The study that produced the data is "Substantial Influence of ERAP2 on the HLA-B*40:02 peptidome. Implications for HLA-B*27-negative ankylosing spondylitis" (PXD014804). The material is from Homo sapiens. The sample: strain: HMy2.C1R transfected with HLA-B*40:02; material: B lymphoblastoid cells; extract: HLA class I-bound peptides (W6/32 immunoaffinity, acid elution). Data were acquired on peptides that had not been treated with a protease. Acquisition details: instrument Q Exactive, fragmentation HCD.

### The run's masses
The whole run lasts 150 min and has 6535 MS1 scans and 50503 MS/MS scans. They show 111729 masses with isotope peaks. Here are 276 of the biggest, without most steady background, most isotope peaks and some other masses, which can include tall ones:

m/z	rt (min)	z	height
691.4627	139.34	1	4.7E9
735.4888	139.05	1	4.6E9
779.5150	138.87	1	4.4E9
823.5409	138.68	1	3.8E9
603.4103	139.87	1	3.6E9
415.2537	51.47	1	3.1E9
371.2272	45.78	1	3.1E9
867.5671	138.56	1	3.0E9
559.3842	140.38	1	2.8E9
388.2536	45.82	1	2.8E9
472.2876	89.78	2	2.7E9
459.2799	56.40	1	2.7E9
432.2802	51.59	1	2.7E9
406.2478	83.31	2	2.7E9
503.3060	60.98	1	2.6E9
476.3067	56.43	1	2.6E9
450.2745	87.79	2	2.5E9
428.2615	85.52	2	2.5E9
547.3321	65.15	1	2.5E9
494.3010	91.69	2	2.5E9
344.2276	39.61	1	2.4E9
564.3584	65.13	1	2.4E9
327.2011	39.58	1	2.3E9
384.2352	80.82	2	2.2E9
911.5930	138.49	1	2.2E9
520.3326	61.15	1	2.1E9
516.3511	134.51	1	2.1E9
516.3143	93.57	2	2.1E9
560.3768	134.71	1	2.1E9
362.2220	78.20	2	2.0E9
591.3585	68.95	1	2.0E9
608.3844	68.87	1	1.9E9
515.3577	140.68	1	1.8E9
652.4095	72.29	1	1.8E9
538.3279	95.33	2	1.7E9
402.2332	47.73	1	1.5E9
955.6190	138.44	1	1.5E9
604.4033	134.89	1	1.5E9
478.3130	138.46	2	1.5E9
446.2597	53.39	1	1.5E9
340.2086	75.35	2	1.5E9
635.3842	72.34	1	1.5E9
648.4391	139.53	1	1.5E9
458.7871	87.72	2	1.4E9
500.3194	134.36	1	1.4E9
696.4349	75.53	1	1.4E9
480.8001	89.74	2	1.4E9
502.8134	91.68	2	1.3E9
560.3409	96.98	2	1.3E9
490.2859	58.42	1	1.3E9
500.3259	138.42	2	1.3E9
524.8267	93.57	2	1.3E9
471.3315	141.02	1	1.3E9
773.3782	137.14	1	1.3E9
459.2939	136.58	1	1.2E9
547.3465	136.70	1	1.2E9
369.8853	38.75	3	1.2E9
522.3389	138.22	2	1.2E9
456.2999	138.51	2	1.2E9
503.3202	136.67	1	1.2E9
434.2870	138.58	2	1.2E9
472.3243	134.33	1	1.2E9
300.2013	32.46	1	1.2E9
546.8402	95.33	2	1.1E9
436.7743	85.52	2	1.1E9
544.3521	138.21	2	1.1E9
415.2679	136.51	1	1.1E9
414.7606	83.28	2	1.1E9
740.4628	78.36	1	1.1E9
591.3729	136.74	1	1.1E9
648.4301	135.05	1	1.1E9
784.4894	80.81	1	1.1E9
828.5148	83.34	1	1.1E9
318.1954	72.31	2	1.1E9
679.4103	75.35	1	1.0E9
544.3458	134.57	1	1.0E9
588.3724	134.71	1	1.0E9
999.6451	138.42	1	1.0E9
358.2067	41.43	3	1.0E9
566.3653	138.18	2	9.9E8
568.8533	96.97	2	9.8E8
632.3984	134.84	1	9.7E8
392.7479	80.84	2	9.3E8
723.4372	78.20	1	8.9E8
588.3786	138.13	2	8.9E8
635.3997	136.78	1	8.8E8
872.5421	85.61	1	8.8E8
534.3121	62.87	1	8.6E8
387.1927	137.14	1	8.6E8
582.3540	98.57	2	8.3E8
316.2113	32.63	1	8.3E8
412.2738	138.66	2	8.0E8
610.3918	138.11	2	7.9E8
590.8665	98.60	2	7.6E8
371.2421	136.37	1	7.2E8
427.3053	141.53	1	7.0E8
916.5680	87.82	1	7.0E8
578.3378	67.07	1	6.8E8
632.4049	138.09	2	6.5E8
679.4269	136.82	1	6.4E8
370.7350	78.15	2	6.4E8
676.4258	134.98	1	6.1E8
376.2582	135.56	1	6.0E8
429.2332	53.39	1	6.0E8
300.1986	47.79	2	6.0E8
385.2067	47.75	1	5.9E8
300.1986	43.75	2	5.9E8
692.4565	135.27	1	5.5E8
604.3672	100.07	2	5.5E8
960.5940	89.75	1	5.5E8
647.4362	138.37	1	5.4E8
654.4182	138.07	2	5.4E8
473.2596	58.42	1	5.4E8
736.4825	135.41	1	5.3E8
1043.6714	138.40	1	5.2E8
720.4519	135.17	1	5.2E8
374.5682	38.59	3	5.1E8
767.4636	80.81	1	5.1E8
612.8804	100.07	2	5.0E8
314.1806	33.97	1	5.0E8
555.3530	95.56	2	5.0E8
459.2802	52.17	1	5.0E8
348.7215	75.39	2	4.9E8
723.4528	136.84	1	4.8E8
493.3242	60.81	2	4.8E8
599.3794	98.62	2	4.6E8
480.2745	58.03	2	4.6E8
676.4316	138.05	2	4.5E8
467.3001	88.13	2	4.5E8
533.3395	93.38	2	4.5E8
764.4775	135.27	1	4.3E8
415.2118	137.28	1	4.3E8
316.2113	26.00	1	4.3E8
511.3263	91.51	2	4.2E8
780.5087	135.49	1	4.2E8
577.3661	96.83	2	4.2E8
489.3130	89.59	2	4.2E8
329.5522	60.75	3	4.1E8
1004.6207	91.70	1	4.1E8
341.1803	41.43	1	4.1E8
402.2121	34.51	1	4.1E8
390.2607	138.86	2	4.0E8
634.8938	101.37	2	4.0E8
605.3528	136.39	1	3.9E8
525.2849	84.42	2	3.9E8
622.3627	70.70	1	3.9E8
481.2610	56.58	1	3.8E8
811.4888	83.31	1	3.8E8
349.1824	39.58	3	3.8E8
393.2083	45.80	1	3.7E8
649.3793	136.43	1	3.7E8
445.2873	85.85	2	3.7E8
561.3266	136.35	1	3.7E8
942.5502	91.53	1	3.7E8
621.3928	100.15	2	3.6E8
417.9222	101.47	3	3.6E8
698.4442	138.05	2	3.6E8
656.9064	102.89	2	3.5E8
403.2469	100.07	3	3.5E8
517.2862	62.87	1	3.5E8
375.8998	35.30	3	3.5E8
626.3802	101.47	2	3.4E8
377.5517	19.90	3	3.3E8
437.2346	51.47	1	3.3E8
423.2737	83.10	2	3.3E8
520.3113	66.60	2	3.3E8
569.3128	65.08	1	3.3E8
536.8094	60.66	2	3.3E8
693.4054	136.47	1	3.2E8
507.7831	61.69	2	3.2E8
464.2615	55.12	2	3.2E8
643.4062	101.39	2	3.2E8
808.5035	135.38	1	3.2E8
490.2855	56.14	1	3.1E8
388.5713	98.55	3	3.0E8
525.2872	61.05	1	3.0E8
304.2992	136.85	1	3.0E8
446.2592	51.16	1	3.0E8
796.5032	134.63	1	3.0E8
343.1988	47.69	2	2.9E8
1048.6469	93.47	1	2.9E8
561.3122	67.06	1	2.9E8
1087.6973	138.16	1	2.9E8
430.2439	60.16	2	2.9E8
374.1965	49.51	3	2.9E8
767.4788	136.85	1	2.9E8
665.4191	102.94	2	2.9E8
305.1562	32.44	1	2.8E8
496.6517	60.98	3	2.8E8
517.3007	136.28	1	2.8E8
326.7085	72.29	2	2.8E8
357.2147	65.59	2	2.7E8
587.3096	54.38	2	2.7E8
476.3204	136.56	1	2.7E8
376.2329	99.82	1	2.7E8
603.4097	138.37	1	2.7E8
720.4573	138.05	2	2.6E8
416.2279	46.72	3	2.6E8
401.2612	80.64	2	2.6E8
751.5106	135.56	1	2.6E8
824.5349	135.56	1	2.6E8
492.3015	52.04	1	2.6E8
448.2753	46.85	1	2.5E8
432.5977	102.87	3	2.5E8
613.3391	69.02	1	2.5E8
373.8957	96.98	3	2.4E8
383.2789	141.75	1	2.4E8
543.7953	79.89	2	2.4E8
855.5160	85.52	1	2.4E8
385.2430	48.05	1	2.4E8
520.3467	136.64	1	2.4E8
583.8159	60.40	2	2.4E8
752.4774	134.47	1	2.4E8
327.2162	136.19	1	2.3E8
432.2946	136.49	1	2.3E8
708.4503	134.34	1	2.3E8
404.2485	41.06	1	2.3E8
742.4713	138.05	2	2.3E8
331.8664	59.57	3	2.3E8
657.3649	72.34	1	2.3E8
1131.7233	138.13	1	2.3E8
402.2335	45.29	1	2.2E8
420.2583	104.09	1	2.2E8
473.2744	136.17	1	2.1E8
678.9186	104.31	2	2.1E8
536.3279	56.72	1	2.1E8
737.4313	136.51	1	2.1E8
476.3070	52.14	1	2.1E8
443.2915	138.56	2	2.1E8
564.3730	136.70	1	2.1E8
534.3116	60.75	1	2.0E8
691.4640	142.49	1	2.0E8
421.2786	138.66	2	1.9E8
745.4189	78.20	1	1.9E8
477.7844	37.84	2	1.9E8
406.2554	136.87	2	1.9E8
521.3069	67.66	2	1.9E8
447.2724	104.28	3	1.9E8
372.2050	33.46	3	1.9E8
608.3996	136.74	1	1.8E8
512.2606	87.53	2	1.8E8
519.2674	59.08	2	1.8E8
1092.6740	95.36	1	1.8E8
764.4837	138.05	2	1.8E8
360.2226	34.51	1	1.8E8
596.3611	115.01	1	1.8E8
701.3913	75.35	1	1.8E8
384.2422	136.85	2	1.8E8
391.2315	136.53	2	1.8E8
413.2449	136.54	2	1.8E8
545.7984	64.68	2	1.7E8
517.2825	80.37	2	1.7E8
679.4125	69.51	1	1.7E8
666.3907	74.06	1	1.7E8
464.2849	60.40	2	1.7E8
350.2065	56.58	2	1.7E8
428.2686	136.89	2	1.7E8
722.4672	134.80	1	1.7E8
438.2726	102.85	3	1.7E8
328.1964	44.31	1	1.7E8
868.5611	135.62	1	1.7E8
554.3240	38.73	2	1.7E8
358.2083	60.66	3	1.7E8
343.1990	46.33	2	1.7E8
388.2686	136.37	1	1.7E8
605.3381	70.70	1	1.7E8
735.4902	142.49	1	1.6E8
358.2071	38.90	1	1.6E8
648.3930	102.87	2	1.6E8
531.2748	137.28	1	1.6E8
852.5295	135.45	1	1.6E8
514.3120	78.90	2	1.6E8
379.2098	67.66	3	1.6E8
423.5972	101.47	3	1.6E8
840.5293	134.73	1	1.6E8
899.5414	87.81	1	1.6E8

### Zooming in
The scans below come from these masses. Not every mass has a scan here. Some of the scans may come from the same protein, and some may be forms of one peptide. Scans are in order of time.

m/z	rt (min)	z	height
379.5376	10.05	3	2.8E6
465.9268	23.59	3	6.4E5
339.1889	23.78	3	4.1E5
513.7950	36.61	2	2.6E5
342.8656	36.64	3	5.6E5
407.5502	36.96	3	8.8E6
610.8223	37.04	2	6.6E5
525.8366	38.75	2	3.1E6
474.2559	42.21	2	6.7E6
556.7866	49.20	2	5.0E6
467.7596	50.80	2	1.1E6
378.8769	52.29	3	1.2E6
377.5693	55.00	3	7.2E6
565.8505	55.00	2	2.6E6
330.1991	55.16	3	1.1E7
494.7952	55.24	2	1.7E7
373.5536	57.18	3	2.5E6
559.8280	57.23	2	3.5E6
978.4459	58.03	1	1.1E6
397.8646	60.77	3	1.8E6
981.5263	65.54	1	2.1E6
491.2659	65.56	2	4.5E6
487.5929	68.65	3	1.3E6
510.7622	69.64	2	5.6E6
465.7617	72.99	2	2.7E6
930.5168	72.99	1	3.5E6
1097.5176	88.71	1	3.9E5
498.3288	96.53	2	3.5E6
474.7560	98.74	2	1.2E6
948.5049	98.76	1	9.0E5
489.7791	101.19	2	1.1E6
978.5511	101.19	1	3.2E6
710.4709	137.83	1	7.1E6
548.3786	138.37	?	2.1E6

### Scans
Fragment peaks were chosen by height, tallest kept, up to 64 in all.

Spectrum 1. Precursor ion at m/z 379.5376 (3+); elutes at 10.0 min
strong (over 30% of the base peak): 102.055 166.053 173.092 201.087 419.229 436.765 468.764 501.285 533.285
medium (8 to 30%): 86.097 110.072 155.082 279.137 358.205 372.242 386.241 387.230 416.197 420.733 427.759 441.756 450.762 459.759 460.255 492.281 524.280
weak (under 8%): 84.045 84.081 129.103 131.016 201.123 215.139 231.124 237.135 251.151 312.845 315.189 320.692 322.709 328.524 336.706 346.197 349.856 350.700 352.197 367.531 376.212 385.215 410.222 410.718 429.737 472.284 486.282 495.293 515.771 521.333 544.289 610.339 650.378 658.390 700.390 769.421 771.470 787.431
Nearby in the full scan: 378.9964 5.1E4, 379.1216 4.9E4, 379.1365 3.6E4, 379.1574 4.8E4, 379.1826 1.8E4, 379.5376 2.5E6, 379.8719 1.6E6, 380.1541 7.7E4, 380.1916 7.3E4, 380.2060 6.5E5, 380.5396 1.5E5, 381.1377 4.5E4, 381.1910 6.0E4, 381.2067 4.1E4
Best candidate: AEVHRKHIM(+15.99), probability 99%
Assigned peaks: 166.053 -> y1; 279.137 -> y2; 416.197 -> y3; 544.289 -> y4; 700.390 -> y5; 350.700 -> y5^2+; 419.229 -> y6^2+; 468.764 -> y7^2+; 312.845 -> y7^3+; 533.285 -> y8^2+; 201.087 -> b2; 429.737 -> b7^2+; 486.282 -> b8^2+; 215.139 -> y2-64; 352.197 -> y3-64; 387.230 -> y6-64^2+; 410.718 -> y6-17^2+; 436.765 -> y7-64^2+; 460.255 -> y7-17^2+; 501.285 -> y8-64^2+; 524.280 -> y8-18^2+; 420.733 -> b7-18^2+; 173.092 -> a2; 358.205 -> parent-64^3+; 237.135 -> VH internal; 251.151 -> HI internal; 521.333 -> VHRK internal; 84.045 -> E-18 immonium; 84.081 -> K-17 immonium; 86.097 -> L/I immonium; 102.055 -> E immonium; 110.072 -> H immonium

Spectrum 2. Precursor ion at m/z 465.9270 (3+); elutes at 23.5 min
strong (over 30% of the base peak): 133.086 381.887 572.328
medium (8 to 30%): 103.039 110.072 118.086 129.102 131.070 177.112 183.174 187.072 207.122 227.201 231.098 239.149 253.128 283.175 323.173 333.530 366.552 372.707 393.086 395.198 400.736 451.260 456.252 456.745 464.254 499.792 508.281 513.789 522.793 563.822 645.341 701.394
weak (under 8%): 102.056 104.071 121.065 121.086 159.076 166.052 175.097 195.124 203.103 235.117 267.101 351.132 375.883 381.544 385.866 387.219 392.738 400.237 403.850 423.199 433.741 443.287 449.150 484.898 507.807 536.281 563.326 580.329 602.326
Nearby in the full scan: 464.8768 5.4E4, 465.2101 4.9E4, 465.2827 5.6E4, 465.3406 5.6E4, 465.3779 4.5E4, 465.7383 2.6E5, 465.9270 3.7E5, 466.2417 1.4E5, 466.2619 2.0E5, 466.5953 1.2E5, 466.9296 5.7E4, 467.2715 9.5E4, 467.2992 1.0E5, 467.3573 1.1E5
Best candidate: unidentified

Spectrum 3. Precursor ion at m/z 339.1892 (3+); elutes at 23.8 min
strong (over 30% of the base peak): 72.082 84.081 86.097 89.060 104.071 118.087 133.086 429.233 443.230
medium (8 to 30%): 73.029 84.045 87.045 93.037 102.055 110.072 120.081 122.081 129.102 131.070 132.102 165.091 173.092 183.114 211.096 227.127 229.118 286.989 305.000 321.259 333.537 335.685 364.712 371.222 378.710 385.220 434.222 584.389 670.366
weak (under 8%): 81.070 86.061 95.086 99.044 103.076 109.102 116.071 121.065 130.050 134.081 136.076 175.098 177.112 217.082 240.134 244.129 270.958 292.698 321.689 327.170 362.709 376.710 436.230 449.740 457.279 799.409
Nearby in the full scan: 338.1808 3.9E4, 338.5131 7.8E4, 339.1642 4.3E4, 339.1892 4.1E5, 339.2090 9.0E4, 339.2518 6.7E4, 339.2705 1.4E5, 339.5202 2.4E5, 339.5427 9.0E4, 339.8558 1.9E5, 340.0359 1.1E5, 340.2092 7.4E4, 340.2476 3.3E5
Best candidate: KERGQAVEV, probability 75%
Assigned peaks: 118.087 -> y1; 670.366 -> b6; 335.685 -> b6^2+; 385.220 -> b7^2+; 449.740 -> b8^2+; 229.118 -> y2-18; 240.134 -> b2-18; 121.065 -> b2-17^2+; 327.170 -> b6-17^2+; 376.710 -> b7-17^2+; 72.082 -> V immonium; 84.045 -> E-18 immonium; 84.081 -> K-17 immonium; 102.055 -> E immonium

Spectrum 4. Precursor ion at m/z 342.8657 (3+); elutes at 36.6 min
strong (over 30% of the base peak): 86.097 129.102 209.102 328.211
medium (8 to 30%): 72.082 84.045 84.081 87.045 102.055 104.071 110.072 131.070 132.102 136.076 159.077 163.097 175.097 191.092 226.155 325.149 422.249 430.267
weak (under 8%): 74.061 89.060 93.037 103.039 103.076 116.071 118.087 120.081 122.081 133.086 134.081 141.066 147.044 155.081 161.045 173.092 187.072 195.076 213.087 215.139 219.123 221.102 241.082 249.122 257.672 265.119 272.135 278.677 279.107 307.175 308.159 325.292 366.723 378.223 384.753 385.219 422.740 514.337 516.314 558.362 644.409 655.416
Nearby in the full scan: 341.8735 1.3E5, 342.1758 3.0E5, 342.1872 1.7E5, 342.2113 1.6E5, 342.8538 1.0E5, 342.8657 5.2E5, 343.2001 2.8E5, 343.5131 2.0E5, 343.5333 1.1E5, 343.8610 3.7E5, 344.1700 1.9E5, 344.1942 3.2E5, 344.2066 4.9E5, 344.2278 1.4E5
Best candidate: EEIPKPKSV, probability 99%
Assigned peaks: 118.087 -> y1; 430.267 -> y4; 558.362 -> y5; 655.416 -> y6; 328.211 -> y6^2+; 384.753 -> y7^2+; 241.082 -> b2-18; 102.055 -> a1; 72.082 -> V immonium; 84.045 -> E-18 immonium; 84.081 -> K-17 immonium; 86.097 -> L/I immonium

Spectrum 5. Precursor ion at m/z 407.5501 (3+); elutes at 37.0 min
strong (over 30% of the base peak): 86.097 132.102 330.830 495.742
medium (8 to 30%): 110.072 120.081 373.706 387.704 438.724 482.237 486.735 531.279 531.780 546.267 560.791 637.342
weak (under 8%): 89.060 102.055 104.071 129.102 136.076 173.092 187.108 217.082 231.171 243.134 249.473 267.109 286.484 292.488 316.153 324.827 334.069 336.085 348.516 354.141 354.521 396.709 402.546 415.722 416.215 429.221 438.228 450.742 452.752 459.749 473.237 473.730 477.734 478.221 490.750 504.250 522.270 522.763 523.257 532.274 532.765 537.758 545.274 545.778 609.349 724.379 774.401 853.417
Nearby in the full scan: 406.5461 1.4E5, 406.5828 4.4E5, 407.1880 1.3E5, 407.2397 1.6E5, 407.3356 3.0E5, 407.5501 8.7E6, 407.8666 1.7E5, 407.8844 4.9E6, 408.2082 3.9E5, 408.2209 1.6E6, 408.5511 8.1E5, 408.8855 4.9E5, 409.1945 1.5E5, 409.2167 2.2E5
Best candidate: HERTIHTDVL, probability 99%
Assigned peaks: 132.102 -> y1; 231.171 -> y2; 267.109 -> b2; 637.342 -> b5; 774.401 -> b6; 387.704 -> b6^2+; 438.228 -> b7^2+; 495.742 -> b8^2+; 545.274 -> b9^2+; 429.221 -> b7-18^2+; 486.735 -> b8-18^2+; 609.349 -> a5; 217.082 -> TD internal; 316.153 -> TDV internal; 354.141 -> HTD internal; 86.097 -> L/I immonium; 102.055 -> E immonium; 110.072 -> H immonium; 545.778 -> b9^2+ isotope

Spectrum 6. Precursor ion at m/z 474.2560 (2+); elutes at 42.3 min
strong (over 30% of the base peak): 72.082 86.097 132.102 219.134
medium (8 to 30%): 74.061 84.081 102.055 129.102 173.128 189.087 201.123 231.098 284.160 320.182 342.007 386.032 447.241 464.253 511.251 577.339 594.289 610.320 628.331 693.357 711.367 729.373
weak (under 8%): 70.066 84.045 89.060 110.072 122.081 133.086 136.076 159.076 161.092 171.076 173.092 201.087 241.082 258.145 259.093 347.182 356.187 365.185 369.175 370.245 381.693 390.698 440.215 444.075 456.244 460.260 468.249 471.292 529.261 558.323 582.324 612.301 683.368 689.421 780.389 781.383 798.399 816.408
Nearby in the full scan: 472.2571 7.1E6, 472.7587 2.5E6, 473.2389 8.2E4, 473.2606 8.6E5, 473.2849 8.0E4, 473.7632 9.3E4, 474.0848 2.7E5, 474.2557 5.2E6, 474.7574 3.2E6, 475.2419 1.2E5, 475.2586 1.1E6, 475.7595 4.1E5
Best candidate: EEKAAVTSL, probability 99%
Assigned peaks: 132.102 -> y1; 219.134 -> y2; 320.182 -> y3; 689.421 -> y7; 259.093 -> b2; 529.261 -> b5; 628.331 -> b6; 729.373 -> b7; 816.408 -> b8; 201.123 -> y2-18; 241.082 -> b2-18; 369.175 -> b3-18; 440.215 -> b4-18; 511.251 -> b5-18; 610.320 -> b6-18; 711.367 -> b7-18; 356.187 -> b7-18^2+; 798.399 -> b8-18; 102.055 -> a1; 231.098 -> a2; 161.092 -> TS-28 internal; 171.076 -> TS-18 internal; 189.087 -> TS internal; 258.145 -> EK internal; 370.245 -> KAAV internal; 72.082 -> V immonium; 74.061 -> T immonium; 84.045 -> E-18 immonium; 84.081 -> K-17 immonium; 86.097 -> L/I immonium

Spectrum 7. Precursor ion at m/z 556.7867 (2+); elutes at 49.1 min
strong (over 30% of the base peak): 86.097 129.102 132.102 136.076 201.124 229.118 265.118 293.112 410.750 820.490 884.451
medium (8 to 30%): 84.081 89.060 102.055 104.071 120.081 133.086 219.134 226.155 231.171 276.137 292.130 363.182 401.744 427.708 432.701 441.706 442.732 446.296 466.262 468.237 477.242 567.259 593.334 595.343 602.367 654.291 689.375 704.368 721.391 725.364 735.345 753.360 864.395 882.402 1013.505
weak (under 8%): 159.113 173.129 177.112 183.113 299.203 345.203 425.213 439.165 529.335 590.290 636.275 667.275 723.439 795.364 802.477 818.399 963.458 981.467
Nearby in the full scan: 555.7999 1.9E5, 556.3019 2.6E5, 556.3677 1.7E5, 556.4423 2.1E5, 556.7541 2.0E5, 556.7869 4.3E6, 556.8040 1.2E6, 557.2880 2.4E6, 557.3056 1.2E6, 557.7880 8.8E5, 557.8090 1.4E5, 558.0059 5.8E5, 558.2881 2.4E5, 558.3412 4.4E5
Best candidate: VEYQM(+15.99)KSVL, probability 99%
Assigned peaks: 132.102 -> y1; 231.171 -> y2; 446.296 -> y4; 593.334 -> y5; 721.391 -> y6; 884.451 -> y7; 442.732 -> y7^2+; 1013.505 -> y8; 229.118 -> b2; 667.275 -> b5; 795.364 -> b6; 882.402 -> b7; 441.706 -> b7^2+; 981.467 -> b8; 529.335 -> y5-64; 704.368 -> y6-17; 818.399 -> b7-64; 864.395 -> b7-18; 432.701 -> b7-18^2+; 963.458 -> b8-18; 201.124 -> a2; 265.118 -> EY-28 internal; 276.137 -> M(+15.99)K internal; 292.130 -> YQ internal; 293.112 -> EY internal; 439.165 -> YQM(+15.99) internal; 567.259 -> YQM(+15.99)K internal; 84.081 -> K-17 immonium; 86.097 -> L/I immonium; 102.055 -> E immonium; 136.076 -> Y immonium

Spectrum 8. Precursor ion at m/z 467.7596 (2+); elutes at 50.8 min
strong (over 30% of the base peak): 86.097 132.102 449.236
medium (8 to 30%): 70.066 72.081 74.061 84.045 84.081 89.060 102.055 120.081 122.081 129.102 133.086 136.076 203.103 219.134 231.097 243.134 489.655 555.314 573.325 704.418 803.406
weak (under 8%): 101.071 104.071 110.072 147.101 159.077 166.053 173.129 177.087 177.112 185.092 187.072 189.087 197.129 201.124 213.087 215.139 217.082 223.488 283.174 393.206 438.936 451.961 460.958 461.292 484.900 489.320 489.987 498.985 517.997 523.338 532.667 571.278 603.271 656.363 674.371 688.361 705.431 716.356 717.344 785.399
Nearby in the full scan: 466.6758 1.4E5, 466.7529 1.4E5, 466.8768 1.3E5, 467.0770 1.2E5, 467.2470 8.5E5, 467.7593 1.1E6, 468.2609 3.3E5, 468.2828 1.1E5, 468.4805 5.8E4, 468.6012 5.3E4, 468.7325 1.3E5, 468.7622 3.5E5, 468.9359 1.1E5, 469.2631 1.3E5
Best candidate: TEKTLTEL, probability 98%
Assigned peaks: 132.102 -> y1; 704.418 -> y6; 231.097 -> b2; 573.325 -> b5; 674.371 -> b6; 803.406 -> b7; 243.134 -> y2-18; 213.087 -> b2-18; 555.314 -> b5-18; 656.363 -> b6-18; 785.399 -> b7-18; 393.206 -> b7-18^2+; 74.061 -> a1; 203.103 -> a2; 197.129 -> TL-18 internal; 215.139 -> TL internal; 84.045 -> E-18 immonium; 84.081 -> K-17 immonium; 86.097 -> L/I immonium; 102.055 -> E immonium

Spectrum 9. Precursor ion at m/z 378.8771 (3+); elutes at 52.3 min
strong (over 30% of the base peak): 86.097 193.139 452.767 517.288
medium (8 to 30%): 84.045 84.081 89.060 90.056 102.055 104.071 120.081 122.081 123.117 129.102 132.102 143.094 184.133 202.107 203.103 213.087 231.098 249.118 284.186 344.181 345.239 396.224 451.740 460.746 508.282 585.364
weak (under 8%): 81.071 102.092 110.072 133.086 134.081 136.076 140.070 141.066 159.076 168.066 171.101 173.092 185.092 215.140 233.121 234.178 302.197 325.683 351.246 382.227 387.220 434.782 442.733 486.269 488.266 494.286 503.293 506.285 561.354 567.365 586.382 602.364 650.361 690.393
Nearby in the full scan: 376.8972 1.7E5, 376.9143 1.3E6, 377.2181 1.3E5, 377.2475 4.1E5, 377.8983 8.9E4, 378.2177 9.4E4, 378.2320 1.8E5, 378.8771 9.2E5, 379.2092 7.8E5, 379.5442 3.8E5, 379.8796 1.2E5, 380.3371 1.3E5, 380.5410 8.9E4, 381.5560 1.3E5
Best candidate: TELRYKPDL, probability 99%
Assigned peaks: 132.102 -> y1; 452.767 -> y7^2+; 517.288 -> y8^2+; 231.098 -> b2; 344.181 -> b3; 396.224 -> b6^2+; 508.282 -> y8-18^2+; 213.087 -> b2-18; 387.220 -> b6-18^2+; 203.103 -> a2; 561.354 -> LRYK internal; 84.045 -> E-18 immonium; 84.081 -> K-17 immonium; 86.097 -> L/I immonium; 102.055 -> E immonium; 136.076 -> Y immonium

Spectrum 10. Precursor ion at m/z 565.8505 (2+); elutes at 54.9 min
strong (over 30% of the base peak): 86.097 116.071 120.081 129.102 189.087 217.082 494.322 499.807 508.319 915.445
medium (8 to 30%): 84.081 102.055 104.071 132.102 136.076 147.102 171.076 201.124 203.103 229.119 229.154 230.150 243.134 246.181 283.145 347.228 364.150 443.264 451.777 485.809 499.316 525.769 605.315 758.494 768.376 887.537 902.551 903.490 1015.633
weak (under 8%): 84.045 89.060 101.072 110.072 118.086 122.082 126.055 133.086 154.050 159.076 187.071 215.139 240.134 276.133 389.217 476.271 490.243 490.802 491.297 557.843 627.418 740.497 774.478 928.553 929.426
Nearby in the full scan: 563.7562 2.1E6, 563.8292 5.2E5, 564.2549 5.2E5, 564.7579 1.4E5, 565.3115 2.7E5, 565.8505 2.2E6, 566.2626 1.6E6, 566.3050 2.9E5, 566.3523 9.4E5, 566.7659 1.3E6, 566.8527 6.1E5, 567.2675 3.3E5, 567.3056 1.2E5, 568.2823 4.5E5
Best candidate: KEKKIFQIP, probability 90%; KYKILQQIP, probability 10%
Assigned peaks, assuming the first: 116.071 -> y1; 229.154 -> y2; 627.418 -> b5; 774.478 -> b6; 902.551 -> b7; 451.777 -> b7^2+; 1015.633 -> b8; 508.319 -> b8^2+; 240.134 -> b2-18; 443.264 -> b7-17^2+; 499.316 -> b8-18^2+; 499.807 -> b8-17^2+; 230.150 -> a2; 389.217 -> IFQ internal; 84.045 -> E-18 immonium; 84.081 -> K-17 immonium; 86.097 -> L/I immonium; 101.072 -> Q immonium; 102.055 -> E immonium; 120.081 -> F immonium

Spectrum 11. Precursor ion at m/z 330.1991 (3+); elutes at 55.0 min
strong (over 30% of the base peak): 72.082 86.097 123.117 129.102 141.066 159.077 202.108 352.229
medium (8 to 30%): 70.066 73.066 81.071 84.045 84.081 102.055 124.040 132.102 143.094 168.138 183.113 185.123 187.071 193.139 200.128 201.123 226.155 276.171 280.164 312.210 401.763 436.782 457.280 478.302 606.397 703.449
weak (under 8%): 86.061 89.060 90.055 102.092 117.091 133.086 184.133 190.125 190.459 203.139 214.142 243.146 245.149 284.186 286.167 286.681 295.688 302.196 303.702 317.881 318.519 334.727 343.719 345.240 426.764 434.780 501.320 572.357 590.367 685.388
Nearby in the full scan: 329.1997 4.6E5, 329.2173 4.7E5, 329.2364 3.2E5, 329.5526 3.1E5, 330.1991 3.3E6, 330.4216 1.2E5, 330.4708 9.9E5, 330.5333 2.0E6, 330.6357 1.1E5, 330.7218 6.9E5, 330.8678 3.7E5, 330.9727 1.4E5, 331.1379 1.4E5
Best candidate: GEVPKFKAL, probability 99%
Assigned peaks: 132.102 -> y1; 203.139 -> y2; 478.302 -> y4; 606.397 -> y5; 303.702 -> y5^2+; 703.449 -> y6; 352.229 -> y6^2+; 401.763 -> y7^2+; 187.071 -> b2; 343.719 -> y6-17^2+; 457.280 -> y8-18^2+; 159.077 -> a2; 226.155 -> PK internal; 276.171 -> KF internal; 501.320 -> PKFK internal; 572.357 -> PKFKA internal; 70.066 -> P immonium; 72.082 -> V immonium; 84.045 -> E-18 immonium; 84.081 -> K-17 immonium; 86.097 -> L/I immonium; 102.055 -> E immonium

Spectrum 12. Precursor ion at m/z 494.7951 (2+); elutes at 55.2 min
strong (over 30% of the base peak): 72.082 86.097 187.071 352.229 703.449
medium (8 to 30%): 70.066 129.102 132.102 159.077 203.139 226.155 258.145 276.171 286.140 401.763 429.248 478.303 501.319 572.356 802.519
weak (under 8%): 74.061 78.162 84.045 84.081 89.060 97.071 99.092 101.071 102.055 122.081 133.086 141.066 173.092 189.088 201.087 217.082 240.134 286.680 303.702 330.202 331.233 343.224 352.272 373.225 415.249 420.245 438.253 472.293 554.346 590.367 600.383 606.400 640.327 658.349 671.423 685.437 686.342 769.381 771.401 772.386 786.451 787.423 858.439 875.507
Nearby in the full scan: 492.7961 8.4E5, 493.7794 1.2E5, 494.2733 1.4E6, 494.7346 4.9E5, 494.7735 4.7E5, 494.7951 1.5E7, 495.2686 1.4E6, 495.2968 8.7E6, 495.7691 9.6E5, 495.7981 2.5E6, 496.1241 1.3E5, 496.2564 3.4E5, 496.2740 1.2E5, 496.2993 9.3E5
Same neutral mass as scan 11, at another charge and at about the same time. Recurring here: that scan's y1, y2, y4, y5, y5^2+, y6, y6^2+ and y7^2+.
Best candidate: GEVPKFKAL, probability 99%
Assigned peaks: 132.102 -> y1; 203.139 -> y2; 331.233 -> y3; 478.303 -> y4; 606.400 -> y5; 303.702 -> y5^2+; 703.449 -> y6; 352.229 -> y6^2+; 802.519 -> y7; 401.763 -> y7^2+; 187.071 -> b2; 286.140 -> b3; 658.349 -> b6; 786.451 -> b7; 429.248 -> b8^2+; 420.245 -> b8-18^2+; 159.077 -> a2; 258.145 -> a3; 226.155 -> PK internal; 276.171 -> KF internal; 373.225 -> PKF internal; 472.293 -> VPKF internal; 501.319 -> PKFK internal; 572.356 -> PKFKA internal; 70.066 -> P immonium; 72.082 -> V immonium; 84.045 -> E-18 immonium; 84.081 -> K-17 immonium; 86.097 -> L/I immonium; 102.055 -> E immonium

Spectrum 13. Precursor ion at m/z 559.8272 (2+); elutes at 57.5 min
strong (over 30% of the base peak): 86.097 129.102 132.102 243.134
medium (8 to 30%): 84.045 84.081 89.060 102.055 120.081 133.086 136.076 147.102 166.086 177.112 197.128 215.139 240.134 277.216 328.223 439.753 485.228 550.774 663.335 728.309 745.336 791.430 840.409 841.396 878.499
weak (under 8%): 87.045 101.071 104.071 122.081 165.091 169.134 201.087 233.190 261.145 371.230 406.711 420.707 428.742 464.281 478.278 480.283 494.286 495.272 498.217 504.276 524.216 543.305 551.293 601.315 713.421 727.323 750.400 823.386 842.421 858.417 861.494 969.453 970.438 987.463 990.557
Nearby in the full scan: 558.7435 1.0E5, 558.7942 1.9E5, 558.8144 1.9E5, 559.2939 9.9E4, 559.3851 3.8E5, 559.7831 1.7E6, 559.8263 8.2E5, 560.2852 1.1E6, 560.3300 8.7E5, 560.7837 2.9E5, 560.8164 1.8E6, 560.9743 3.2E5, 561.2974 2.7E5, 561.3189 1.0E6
Best candidate: KEEYLKPVL, probability 95%
Assigned peaks: 132.102 -> y1; 328.223 -> y3; 990.557 -> y8; 663.335 -> b5; 791.430 -> b6; 240.134 -> b2-18; 84.045 -> E-18 immonium; 84.081 -> K-17 immonium; 86.097 -> L/I immonium; 102.055 -> E immonium; 136.076 -> Y immonium

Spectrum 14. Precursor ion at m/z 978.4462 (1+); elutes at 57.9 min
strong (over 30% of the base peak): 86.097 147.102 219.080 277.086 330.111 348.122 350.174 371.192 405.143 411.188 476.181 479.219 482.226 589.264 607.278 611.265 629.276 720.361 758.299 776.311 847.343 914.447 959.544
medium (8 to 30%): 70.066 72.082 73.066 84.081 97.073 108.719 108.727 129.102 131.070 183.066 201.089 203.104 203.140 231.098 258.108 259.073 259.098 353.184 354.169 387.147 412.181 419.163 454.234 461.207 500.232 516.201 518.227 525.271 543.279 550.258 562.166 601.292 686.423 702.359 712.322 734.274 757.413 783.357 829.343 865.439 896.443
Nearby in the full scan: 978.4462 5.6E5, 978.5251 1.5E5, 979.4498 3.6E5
Best candidate: EEIGAEM(+15.99)AL, probability 99%
Assigned peaks: 203.140 -> y2; 350.174 -> y3; 479.219 -> y4; 550.258 -> y5; 607.278 -> y6; 720.361 -> y7; 500.232 -> b5; 629.276 -> b6; 776.311 -> b7; 847.343 -> b8; 461.207 -> y4-18; 543.279 -> y6-64; 589.264 -> y6-18; 702.359 -> y7-18; 411.188 -> b4-18; 482.226 -> b5-18; 611.265 -> b6-18; 758.299 -> b7-18; 783.357 -> b8-64; 829.343 -> b8-18; 231.098 -> a2; 914.447 -> parent-64; 201.089 -> AE internal; 219.080 -> M(+15.99)A internal; 258.108 -> GAE internal; 259.073 -> EM(+15.99)-18 internal; 277.086 -> EM(+15.99) internal; 330.111 -> AEM(+15.99)-18 internal; 348.122 -> AEM(+15.99) internal; 371.192 -> EIGA internal; 405.143 -> GAEM(+15.99) internal; 419.163 -> AEM(+15.99)A internal; 86.097 -> L/I immonium

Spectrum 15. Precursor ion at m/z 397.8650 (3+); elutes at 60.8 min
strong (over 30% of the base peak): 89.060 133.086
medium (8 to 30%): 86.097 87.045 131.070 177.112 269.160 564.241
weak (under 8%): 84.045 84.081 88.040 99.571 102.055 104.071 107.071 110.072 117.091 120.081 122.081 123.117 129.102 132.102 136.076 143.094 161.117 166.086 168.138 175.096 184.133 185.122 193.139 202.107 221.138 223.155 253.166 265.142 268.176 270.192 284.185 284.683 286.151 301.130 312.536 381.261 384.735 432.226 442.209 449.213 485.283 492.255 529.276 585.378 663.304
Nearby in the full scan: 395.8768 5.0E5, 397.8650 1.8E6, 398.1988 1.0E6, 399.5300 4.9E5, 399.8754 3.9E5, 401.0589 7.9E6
Best candidate: REYDVPYHI, probability 99%
Assigned peaks: 132.102 -> y1; 269.160 -> y2; 432.226 -> y3; 529.276 -> y4; 265.142 -> y4^2+; 286.151 -> b2; 449.213 -> b3; 564.241 -> b4; 663.304 -> b5; 84.045 -> E-18 immonium; 86.097 -> L/I immonium; 88.040 -> D immonium; 102.055 -> E immonium; 110.072 -> H immonium; 136.076 -> Y immonium

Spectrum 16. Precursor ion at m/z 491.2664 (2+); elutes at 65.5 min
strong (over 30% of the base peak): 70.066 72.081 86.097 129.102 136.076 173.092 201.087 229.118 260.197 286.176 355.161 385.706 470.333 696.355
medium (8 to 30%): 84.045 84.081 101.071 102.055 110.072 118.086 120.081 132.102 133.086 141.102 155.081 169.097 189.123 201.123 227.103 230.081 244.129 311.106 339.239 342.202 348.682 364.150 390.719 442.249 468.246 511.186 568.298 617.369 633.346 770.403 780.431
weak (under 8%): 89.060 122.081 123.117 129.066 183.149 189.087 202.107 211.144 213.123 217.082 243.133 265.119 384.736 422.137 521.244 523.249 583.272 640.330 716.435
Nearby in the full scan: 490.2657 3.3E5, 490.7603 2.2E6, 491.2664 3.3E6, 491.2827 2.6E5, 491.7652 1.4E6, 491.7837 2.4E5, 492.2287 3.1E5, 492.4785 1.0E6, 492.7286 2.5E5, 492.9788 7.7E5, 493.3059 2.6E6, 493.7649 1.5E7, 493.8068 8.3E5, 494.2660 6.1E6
Best candidate: VELPEQPAV, probability 99%
Assigned peaks: 118.086 -> y1; 189.123 -> y2; 286.176 -> y3; 640.330 -> y6; 229.118 -> b2; 342.202 -> b3; 568.298 -> b5; 696.355 -> b6; 201.123 -> a2; 355.161 -> PEQ internal; 468.246 -> LPEQ internal; 523.249 -> PEQPA internal; 70.066 -> P immonium; 72.081 -> V immonium; 84.045 -> E-18 immonium; 86.097 -> L/I immonium; 101.071 -> Q immonium; 102.055 -> E immonium

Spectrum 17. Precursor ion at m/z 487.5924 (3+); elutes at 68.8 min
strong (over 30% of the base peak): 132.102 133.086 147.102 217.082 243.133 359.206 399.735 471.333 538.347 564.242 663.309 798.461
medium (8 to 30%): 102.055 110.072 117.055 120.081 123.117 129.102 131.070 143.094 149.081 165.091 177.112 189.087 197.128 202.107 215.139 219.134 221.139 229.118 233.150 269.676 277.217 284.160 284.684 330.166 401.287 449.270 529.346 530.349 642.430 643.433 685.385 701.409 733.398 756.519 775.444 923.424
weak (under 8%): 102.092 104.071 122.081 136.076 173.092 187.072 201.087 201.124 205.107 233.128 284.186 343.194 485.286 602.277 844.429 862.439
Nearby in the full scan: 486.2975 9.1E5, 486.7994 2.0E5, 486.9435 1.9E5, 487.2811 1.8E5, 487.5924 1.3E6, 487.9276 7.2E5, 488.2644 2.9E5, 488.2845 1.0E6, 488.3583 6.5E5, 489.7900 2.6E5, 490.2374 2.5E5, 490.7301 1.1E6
Against scan 15, the neutral mass is about 269.18 Da heavier. The peaks in common include that scan's b4, b5 and y1. Shifted by that mass, divided by the ion's charge: that scan's y2 to 538.347 (y4 here), y3 to 701.409 (y5 here), y4 to 798.461 (y6 here), y4^2+ to 399.735 (y6^2+ here).
Best candidate: REYDVPYHIRL, probability 99%
Assigned peaks: 132.102 -> y1; 401.287 -> y3; 538.347 -> y4; 269.676 -> y4^2+; 701.409 -> y5; 798.461 -> y6; 399.735 -> y6^2+; 449.270 -> y7^2+; 564.242 -> b4; 663.309 -> b5; 923.424 -> b7; 102.055 -> E immonium; 110.072 -> H immonium; 136.076 -> Y immonium

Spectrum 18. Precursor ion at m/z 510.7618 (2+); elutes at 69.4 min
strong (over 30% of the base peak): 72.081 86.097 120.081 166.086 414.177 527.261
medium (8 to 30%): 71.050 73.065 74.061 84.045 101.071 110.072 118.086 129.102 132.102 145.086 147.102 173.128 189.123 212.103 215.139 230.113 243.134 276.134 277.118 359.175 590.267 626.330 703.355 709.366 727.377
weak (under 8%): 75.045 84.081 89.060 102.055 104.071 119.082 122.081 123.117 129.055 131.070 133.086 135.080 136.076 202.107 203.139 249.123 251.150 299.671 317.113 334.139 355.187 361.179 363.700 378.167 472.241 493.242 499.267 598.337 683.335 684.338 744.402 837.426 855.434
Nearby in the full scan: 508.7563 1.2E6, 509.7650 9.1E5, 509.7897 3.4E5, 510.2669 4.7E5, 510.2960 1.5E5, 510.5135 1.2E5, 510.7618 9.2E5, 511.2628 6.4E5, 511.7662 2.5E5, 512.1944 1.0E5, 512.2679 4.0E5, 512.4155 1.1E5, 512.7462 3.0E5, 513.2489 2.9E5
Best candidate: FEHIVTQF, probability 99%
Assigned peaks: 166.086 -> y1; 744.402 -> y6; 277.118 -> b2; 414.177 -> b3; 527.261 -> b4; 626.330 -> b5; 727.377 -> b6; 855.434 -> b7; 276.134 -> y2-18; 378.167 -> y3-17; 363.700 -> y6-18^2+; 709.366 -> b6-18; 355.187 -> b6-18^2+; 837.426 -> b7-18; 249.123 -> a2; 499.267 -> a4; 598.337 -> a5; 212.103 -> TQ-18 internal; 230.113 -> TQ internal; 251.150 -> HI internal; 72.081 -> V immonium; 74.061 -> T immonium; 84.045 -> E-18 immonium; 86.097 -> L/I immonium; 101.071 -> Q immonium; 102.055 -> E immonium; 110.072 -> H immonium; 120.081 -> F immonium

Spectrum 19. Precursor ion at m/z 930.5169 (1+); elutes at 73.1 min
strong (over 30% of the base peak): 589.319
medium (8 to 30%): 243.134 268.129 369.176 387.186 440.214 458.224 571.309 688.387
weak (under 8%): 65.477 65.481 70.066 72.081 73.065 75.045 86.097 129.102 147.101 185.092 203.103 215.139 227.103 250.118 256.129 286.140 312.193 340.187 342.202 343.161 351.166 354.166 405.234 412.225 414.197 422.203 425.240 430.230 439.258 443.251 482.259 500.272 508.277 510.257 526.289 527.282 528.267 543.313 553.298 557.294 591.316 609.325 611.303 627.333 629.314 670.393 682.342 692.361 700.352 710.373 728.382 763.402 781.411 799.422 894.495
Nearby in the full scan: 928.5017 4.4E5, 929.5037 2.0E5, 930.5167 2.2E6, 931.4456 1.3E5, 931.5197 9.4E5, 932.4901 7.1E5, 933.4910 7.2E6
Best candidate: LEVPSTTAL, probability 99%
Assigned peaks: 405.234 -> y4; 589.319 -> y6; 688.387 -> y7; 243.134 -> b2; 342.202 -> b3; 439.258 -> b4; 526.289 -> b5; 627.333 -> b6; 728.382 -> b7; 799.422 -> b8; 571.309 -> y6-18; 508.277 -> b5-18; 609.325 -> b6-18; 710.373 -> b7-18; 781.411 -> b8-18; 215.139 -> a2; 185.092 -> PS internal; 203.103 -> TT internal; 268.129 -> PST-18 internal; 286.140 -> PST internal; 387.186 -> PSTT internal; 458.224 -> PSTTA internal; 70.066 -> P immonium; 72.081 -> V immonium; 86.097 -> L/I immonium

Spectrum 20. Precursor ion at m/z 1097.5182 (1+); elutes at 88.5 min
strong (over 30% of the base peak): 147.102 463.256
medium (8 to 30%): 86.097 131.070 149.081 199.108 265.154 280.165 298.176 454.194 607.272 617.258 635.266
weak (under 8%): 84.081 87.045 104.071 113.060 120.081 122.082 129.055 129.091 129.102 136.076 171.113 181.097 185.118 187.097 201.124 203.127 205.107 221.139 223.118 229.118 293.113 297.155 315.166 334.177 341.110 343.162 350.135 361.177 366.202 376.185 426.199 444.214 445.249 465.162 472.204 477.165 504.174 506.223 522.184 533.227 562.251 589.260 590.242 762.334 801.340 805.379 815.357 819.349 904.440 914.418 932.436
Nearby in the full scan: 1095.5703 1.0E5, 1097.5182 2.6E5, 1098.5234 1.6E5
Best candidate: YEGDGIPTVF, probability 99%
Assigned peaks: 265.154 -> y2; 366.202 -> y3; 463.256 -> y4; 293.113 -> b2; 350.135 -> b3; 465.162 -> b4; 522.184 -> b5; 635.266 -> b6; 932.436 -> b9; 504.174 -> b5-18; 617.258 -> b6-18; 815.357 -> b8-18; 914.418 -> b9-18; 607.272 -> a6; 904.440 -> a9; 171.113 -> GI internal; 181.097 -> PT-18 internal; 199.108 -> PT internal; 201.124 -> TV internal; 280.165 -> PTV-18 internal; 298.176 -> PTV internal; 343.162 -> GDGI internal; 86.097 -> L/I immonium; 120.081 -> F immonium; 136.076 -> Y immonium

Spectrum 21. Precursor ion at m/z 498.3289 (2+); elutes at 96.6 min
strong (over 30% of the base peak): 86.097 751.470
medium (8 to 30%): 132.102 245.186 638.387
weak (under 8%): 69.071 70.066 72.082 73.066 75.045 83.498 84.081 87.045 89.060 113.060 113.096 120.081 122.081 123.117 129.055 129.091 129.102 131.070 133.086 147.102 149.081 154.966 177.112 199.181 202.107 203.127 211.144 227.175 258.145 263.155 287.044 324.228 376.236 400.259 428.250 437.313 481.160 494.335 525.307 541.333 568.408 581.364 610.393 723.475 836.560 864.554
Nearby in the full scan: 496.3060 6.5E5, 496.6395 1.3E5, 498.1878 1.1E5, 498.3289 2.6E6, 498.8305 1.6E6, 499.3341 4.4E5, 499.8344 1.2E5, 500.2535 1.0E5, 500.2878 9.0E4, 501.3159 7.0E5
Best candidate: KEGIPLIIL, probability 99%
Assigned peaks: 132.102 -> y1; 245.186 -> y2; 568.408 -> y5; 258.145 -> b2; 428.250 -> b4; 525.307 -> b5; 263.155 -> b5^2+; 638.387 -> b6; 751.470 -> b7; 376.236 -> b7^2+; 864.554 -> b8; 227.175 -> y2-18; 610.393 -> a6; 723.475 -> a7; 836.560 -> a8; 211.144 -> IP internal; 324.228 -> IPL internal; 437.313 -> IPLI internal; 70.066 -> P immonium; 84.081 -> K-17 immonium; 86.097 -> L/I immonium

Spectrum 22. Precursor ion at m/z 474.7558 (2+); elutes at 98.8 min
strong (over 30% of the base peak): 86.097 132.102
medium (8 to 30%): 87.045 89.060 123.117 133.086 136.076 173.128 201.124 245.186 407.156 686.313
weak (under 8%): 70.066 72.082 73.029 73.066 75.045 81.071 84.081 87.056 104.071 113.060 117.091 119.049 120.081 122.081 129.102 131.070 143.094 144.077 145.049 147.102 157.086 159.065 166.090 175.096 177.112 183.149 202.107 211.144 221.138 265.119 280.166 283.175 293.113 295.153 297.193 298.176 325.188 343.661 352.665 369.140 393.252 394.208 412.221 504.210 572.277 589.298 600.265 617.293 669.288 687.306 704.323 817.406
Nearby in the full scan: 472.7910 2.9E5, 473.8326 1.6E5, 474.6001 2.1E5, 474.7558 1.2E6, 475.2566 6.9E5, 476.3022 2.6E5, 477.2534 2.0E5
Best candidate: YENPISLL, probability 99%
Assigned peaks: 132.102 -> y1; 245.186 -> y2; 293.113 -> b2; 407.156 -> b3; 504.210 -> b4; 617.293 -> b5; 704.323 -> b6; 817.406 -> b7; 600.265 -> b5-17; 686.313 -> b6-18; 265.119 -> a2; 589.298 -> a5; 173.128 -> IS-28 internal; 183.149 -> PI-28 internal; 201.124 -> IS internal; 211.144 -> PI internal; 280.166 -> PIS-18 internal; 298.176 -> PIS internal; 325.188 -> NPI internal; 412.221 -> NPIS internal; 70.066 -> P immonium; 86.097 -> L/I immonium; 87.056 -> N immonium; 136.076 -> Y immonium

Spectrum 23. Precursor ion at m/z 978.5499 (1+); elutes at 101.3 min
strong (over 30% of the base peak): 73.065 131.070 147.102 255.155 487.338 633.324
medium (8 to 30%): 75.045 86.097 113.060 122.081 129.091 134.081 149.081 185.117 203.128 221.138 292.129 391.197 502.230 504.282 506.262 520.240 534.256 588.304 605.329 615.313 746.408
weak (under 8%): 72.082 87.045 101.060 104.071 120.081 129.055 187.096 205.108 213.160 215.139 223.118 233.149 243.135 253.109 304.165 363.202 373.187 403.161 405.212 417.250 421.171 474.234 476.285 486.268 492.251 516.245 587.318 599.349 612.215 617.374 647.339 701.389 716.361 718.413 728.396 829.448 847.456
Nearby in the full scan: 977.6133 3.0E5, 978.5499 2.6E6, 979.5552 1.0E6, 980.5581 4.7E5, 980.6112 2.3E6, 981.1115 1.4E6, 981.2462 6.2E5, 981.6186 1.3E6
Best candidate: LESGFVITL, probability 95%
Assigned peaks: 233.149 -> y2; 243.135 -> b2; 534.256 -> b5; 633.324 -> b6; 746.408 -> b7; 847.456 -> b8; 718.413 -> y7-18; 516.245 -> b5-18; 615.313 -> b6-18; 728.396 -> b7-18; 829.448 -> b8-18; 215.139 -> a2; 506.262 -> a5; 605.329 -> a6; 72.082 -> V immonium; 86.097 -> L/I immonium; 120.081 -> F immonium

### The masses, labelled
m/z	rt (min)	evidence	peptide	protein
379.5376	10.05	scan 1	AEVHRKHIM(+15.99)	RPL5
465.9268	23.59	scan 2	unlabelled	-
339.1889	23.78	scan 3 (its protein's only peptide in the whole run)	KERGQAVEV (uncertain)	MED12, if the peptide is right (rests on one peptide)
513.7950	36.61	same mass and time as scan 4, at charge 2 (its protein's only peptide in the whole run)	EEIPKPKSV	GSPT1 (rests on one peptide)
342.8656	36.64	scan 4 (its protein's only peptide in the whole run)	EEIPKPKSV	GSPT1 (rests on one peptide)
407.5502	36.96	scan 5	HERTIHTDVL	DHX8 (or a close relative)
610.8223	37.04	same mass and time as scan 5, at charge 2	HERTIHTDVL	DHX8 (or a close relative)
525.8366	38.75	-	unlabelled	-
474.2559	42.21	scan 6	EEKAAVTSL	Hemoglobin fetal subunit beta (P02081) of Bos taurus (or a close relative), a contaminant
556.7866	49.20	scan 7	VEYQM(+15.99)KSVL	SON
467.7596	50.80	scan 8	TEKTLTEL	SNAP23
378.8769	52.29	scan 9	TELRYKPDL	SON
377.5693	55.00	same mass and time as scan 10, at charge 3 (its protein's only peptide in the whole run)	KEKKIFQIP	IRF2 (rests on one peptide)
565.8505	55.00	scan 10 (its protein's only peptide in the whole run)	KEKKIFQIP	IRF2 (rests on one peptide)
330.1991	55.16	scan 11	GEVPKFKAL	TPX2
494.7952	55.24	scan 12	GEVPKFKAL	TPX2
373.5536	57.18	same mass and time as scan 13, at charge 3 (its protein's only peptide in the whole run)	KEEYLKPVL	PRMT3 (rests on one peptide)
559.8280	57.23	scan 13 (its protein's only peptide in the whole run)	KEEYLKPVL	PRMT3 (rests on one peptide)
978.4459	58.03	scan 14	EEIGAEM(+15.99)AL	PSMD2
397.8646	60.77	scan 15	REYDVPYHI	POLE
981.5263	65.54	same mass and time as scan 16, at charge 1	VELPEQPAV	SON
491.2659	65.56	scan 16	VELPEQPAV	SON
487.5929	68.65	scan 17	REYDVPYHIRL	POLE
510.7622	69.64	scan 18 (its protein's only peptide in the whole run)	FEHIVTQF	NAMPT (rests on one peptide)
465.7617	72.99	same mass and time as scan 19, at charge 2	LEVPSTTAL	SON
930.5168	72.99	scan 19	LEVPSTTAL	SON
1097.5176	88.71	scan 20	YEGDGIPTVF	PAICS
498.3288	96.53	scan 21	KEGIPLIIL	IREB2
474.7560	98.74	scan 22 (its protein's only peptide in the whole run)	YENPISLL	RHBDD2 (rests on one peptide)
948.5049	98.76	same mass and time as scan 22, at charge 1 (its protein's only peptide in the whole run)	YENPISLL	RHBDD2 (rests on one peptide)
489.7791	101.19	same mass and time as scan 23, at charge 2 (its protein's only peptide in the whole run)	LESGFVITL	XRCC4 (rests on one peptide)
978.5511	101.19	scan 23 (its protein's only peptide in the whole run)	LESGFVITL	XRCC4 (rests on one peptide)
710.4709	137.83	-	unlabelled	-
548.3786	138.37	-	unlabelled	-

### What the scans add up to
- Scans 7, 9, 16 and 19: 4 peptides of Protein SON (SON, P18583). These scans cover residues 75-83, 268-276, 489-497 and 673-681 of its 2426 residues.
- Scans 15 and 17: 2 peptides of DNA polymerase epsilon catalytic subunit A (POLE, Q07864). These scans cover residues 222-232 of its 2286 residues.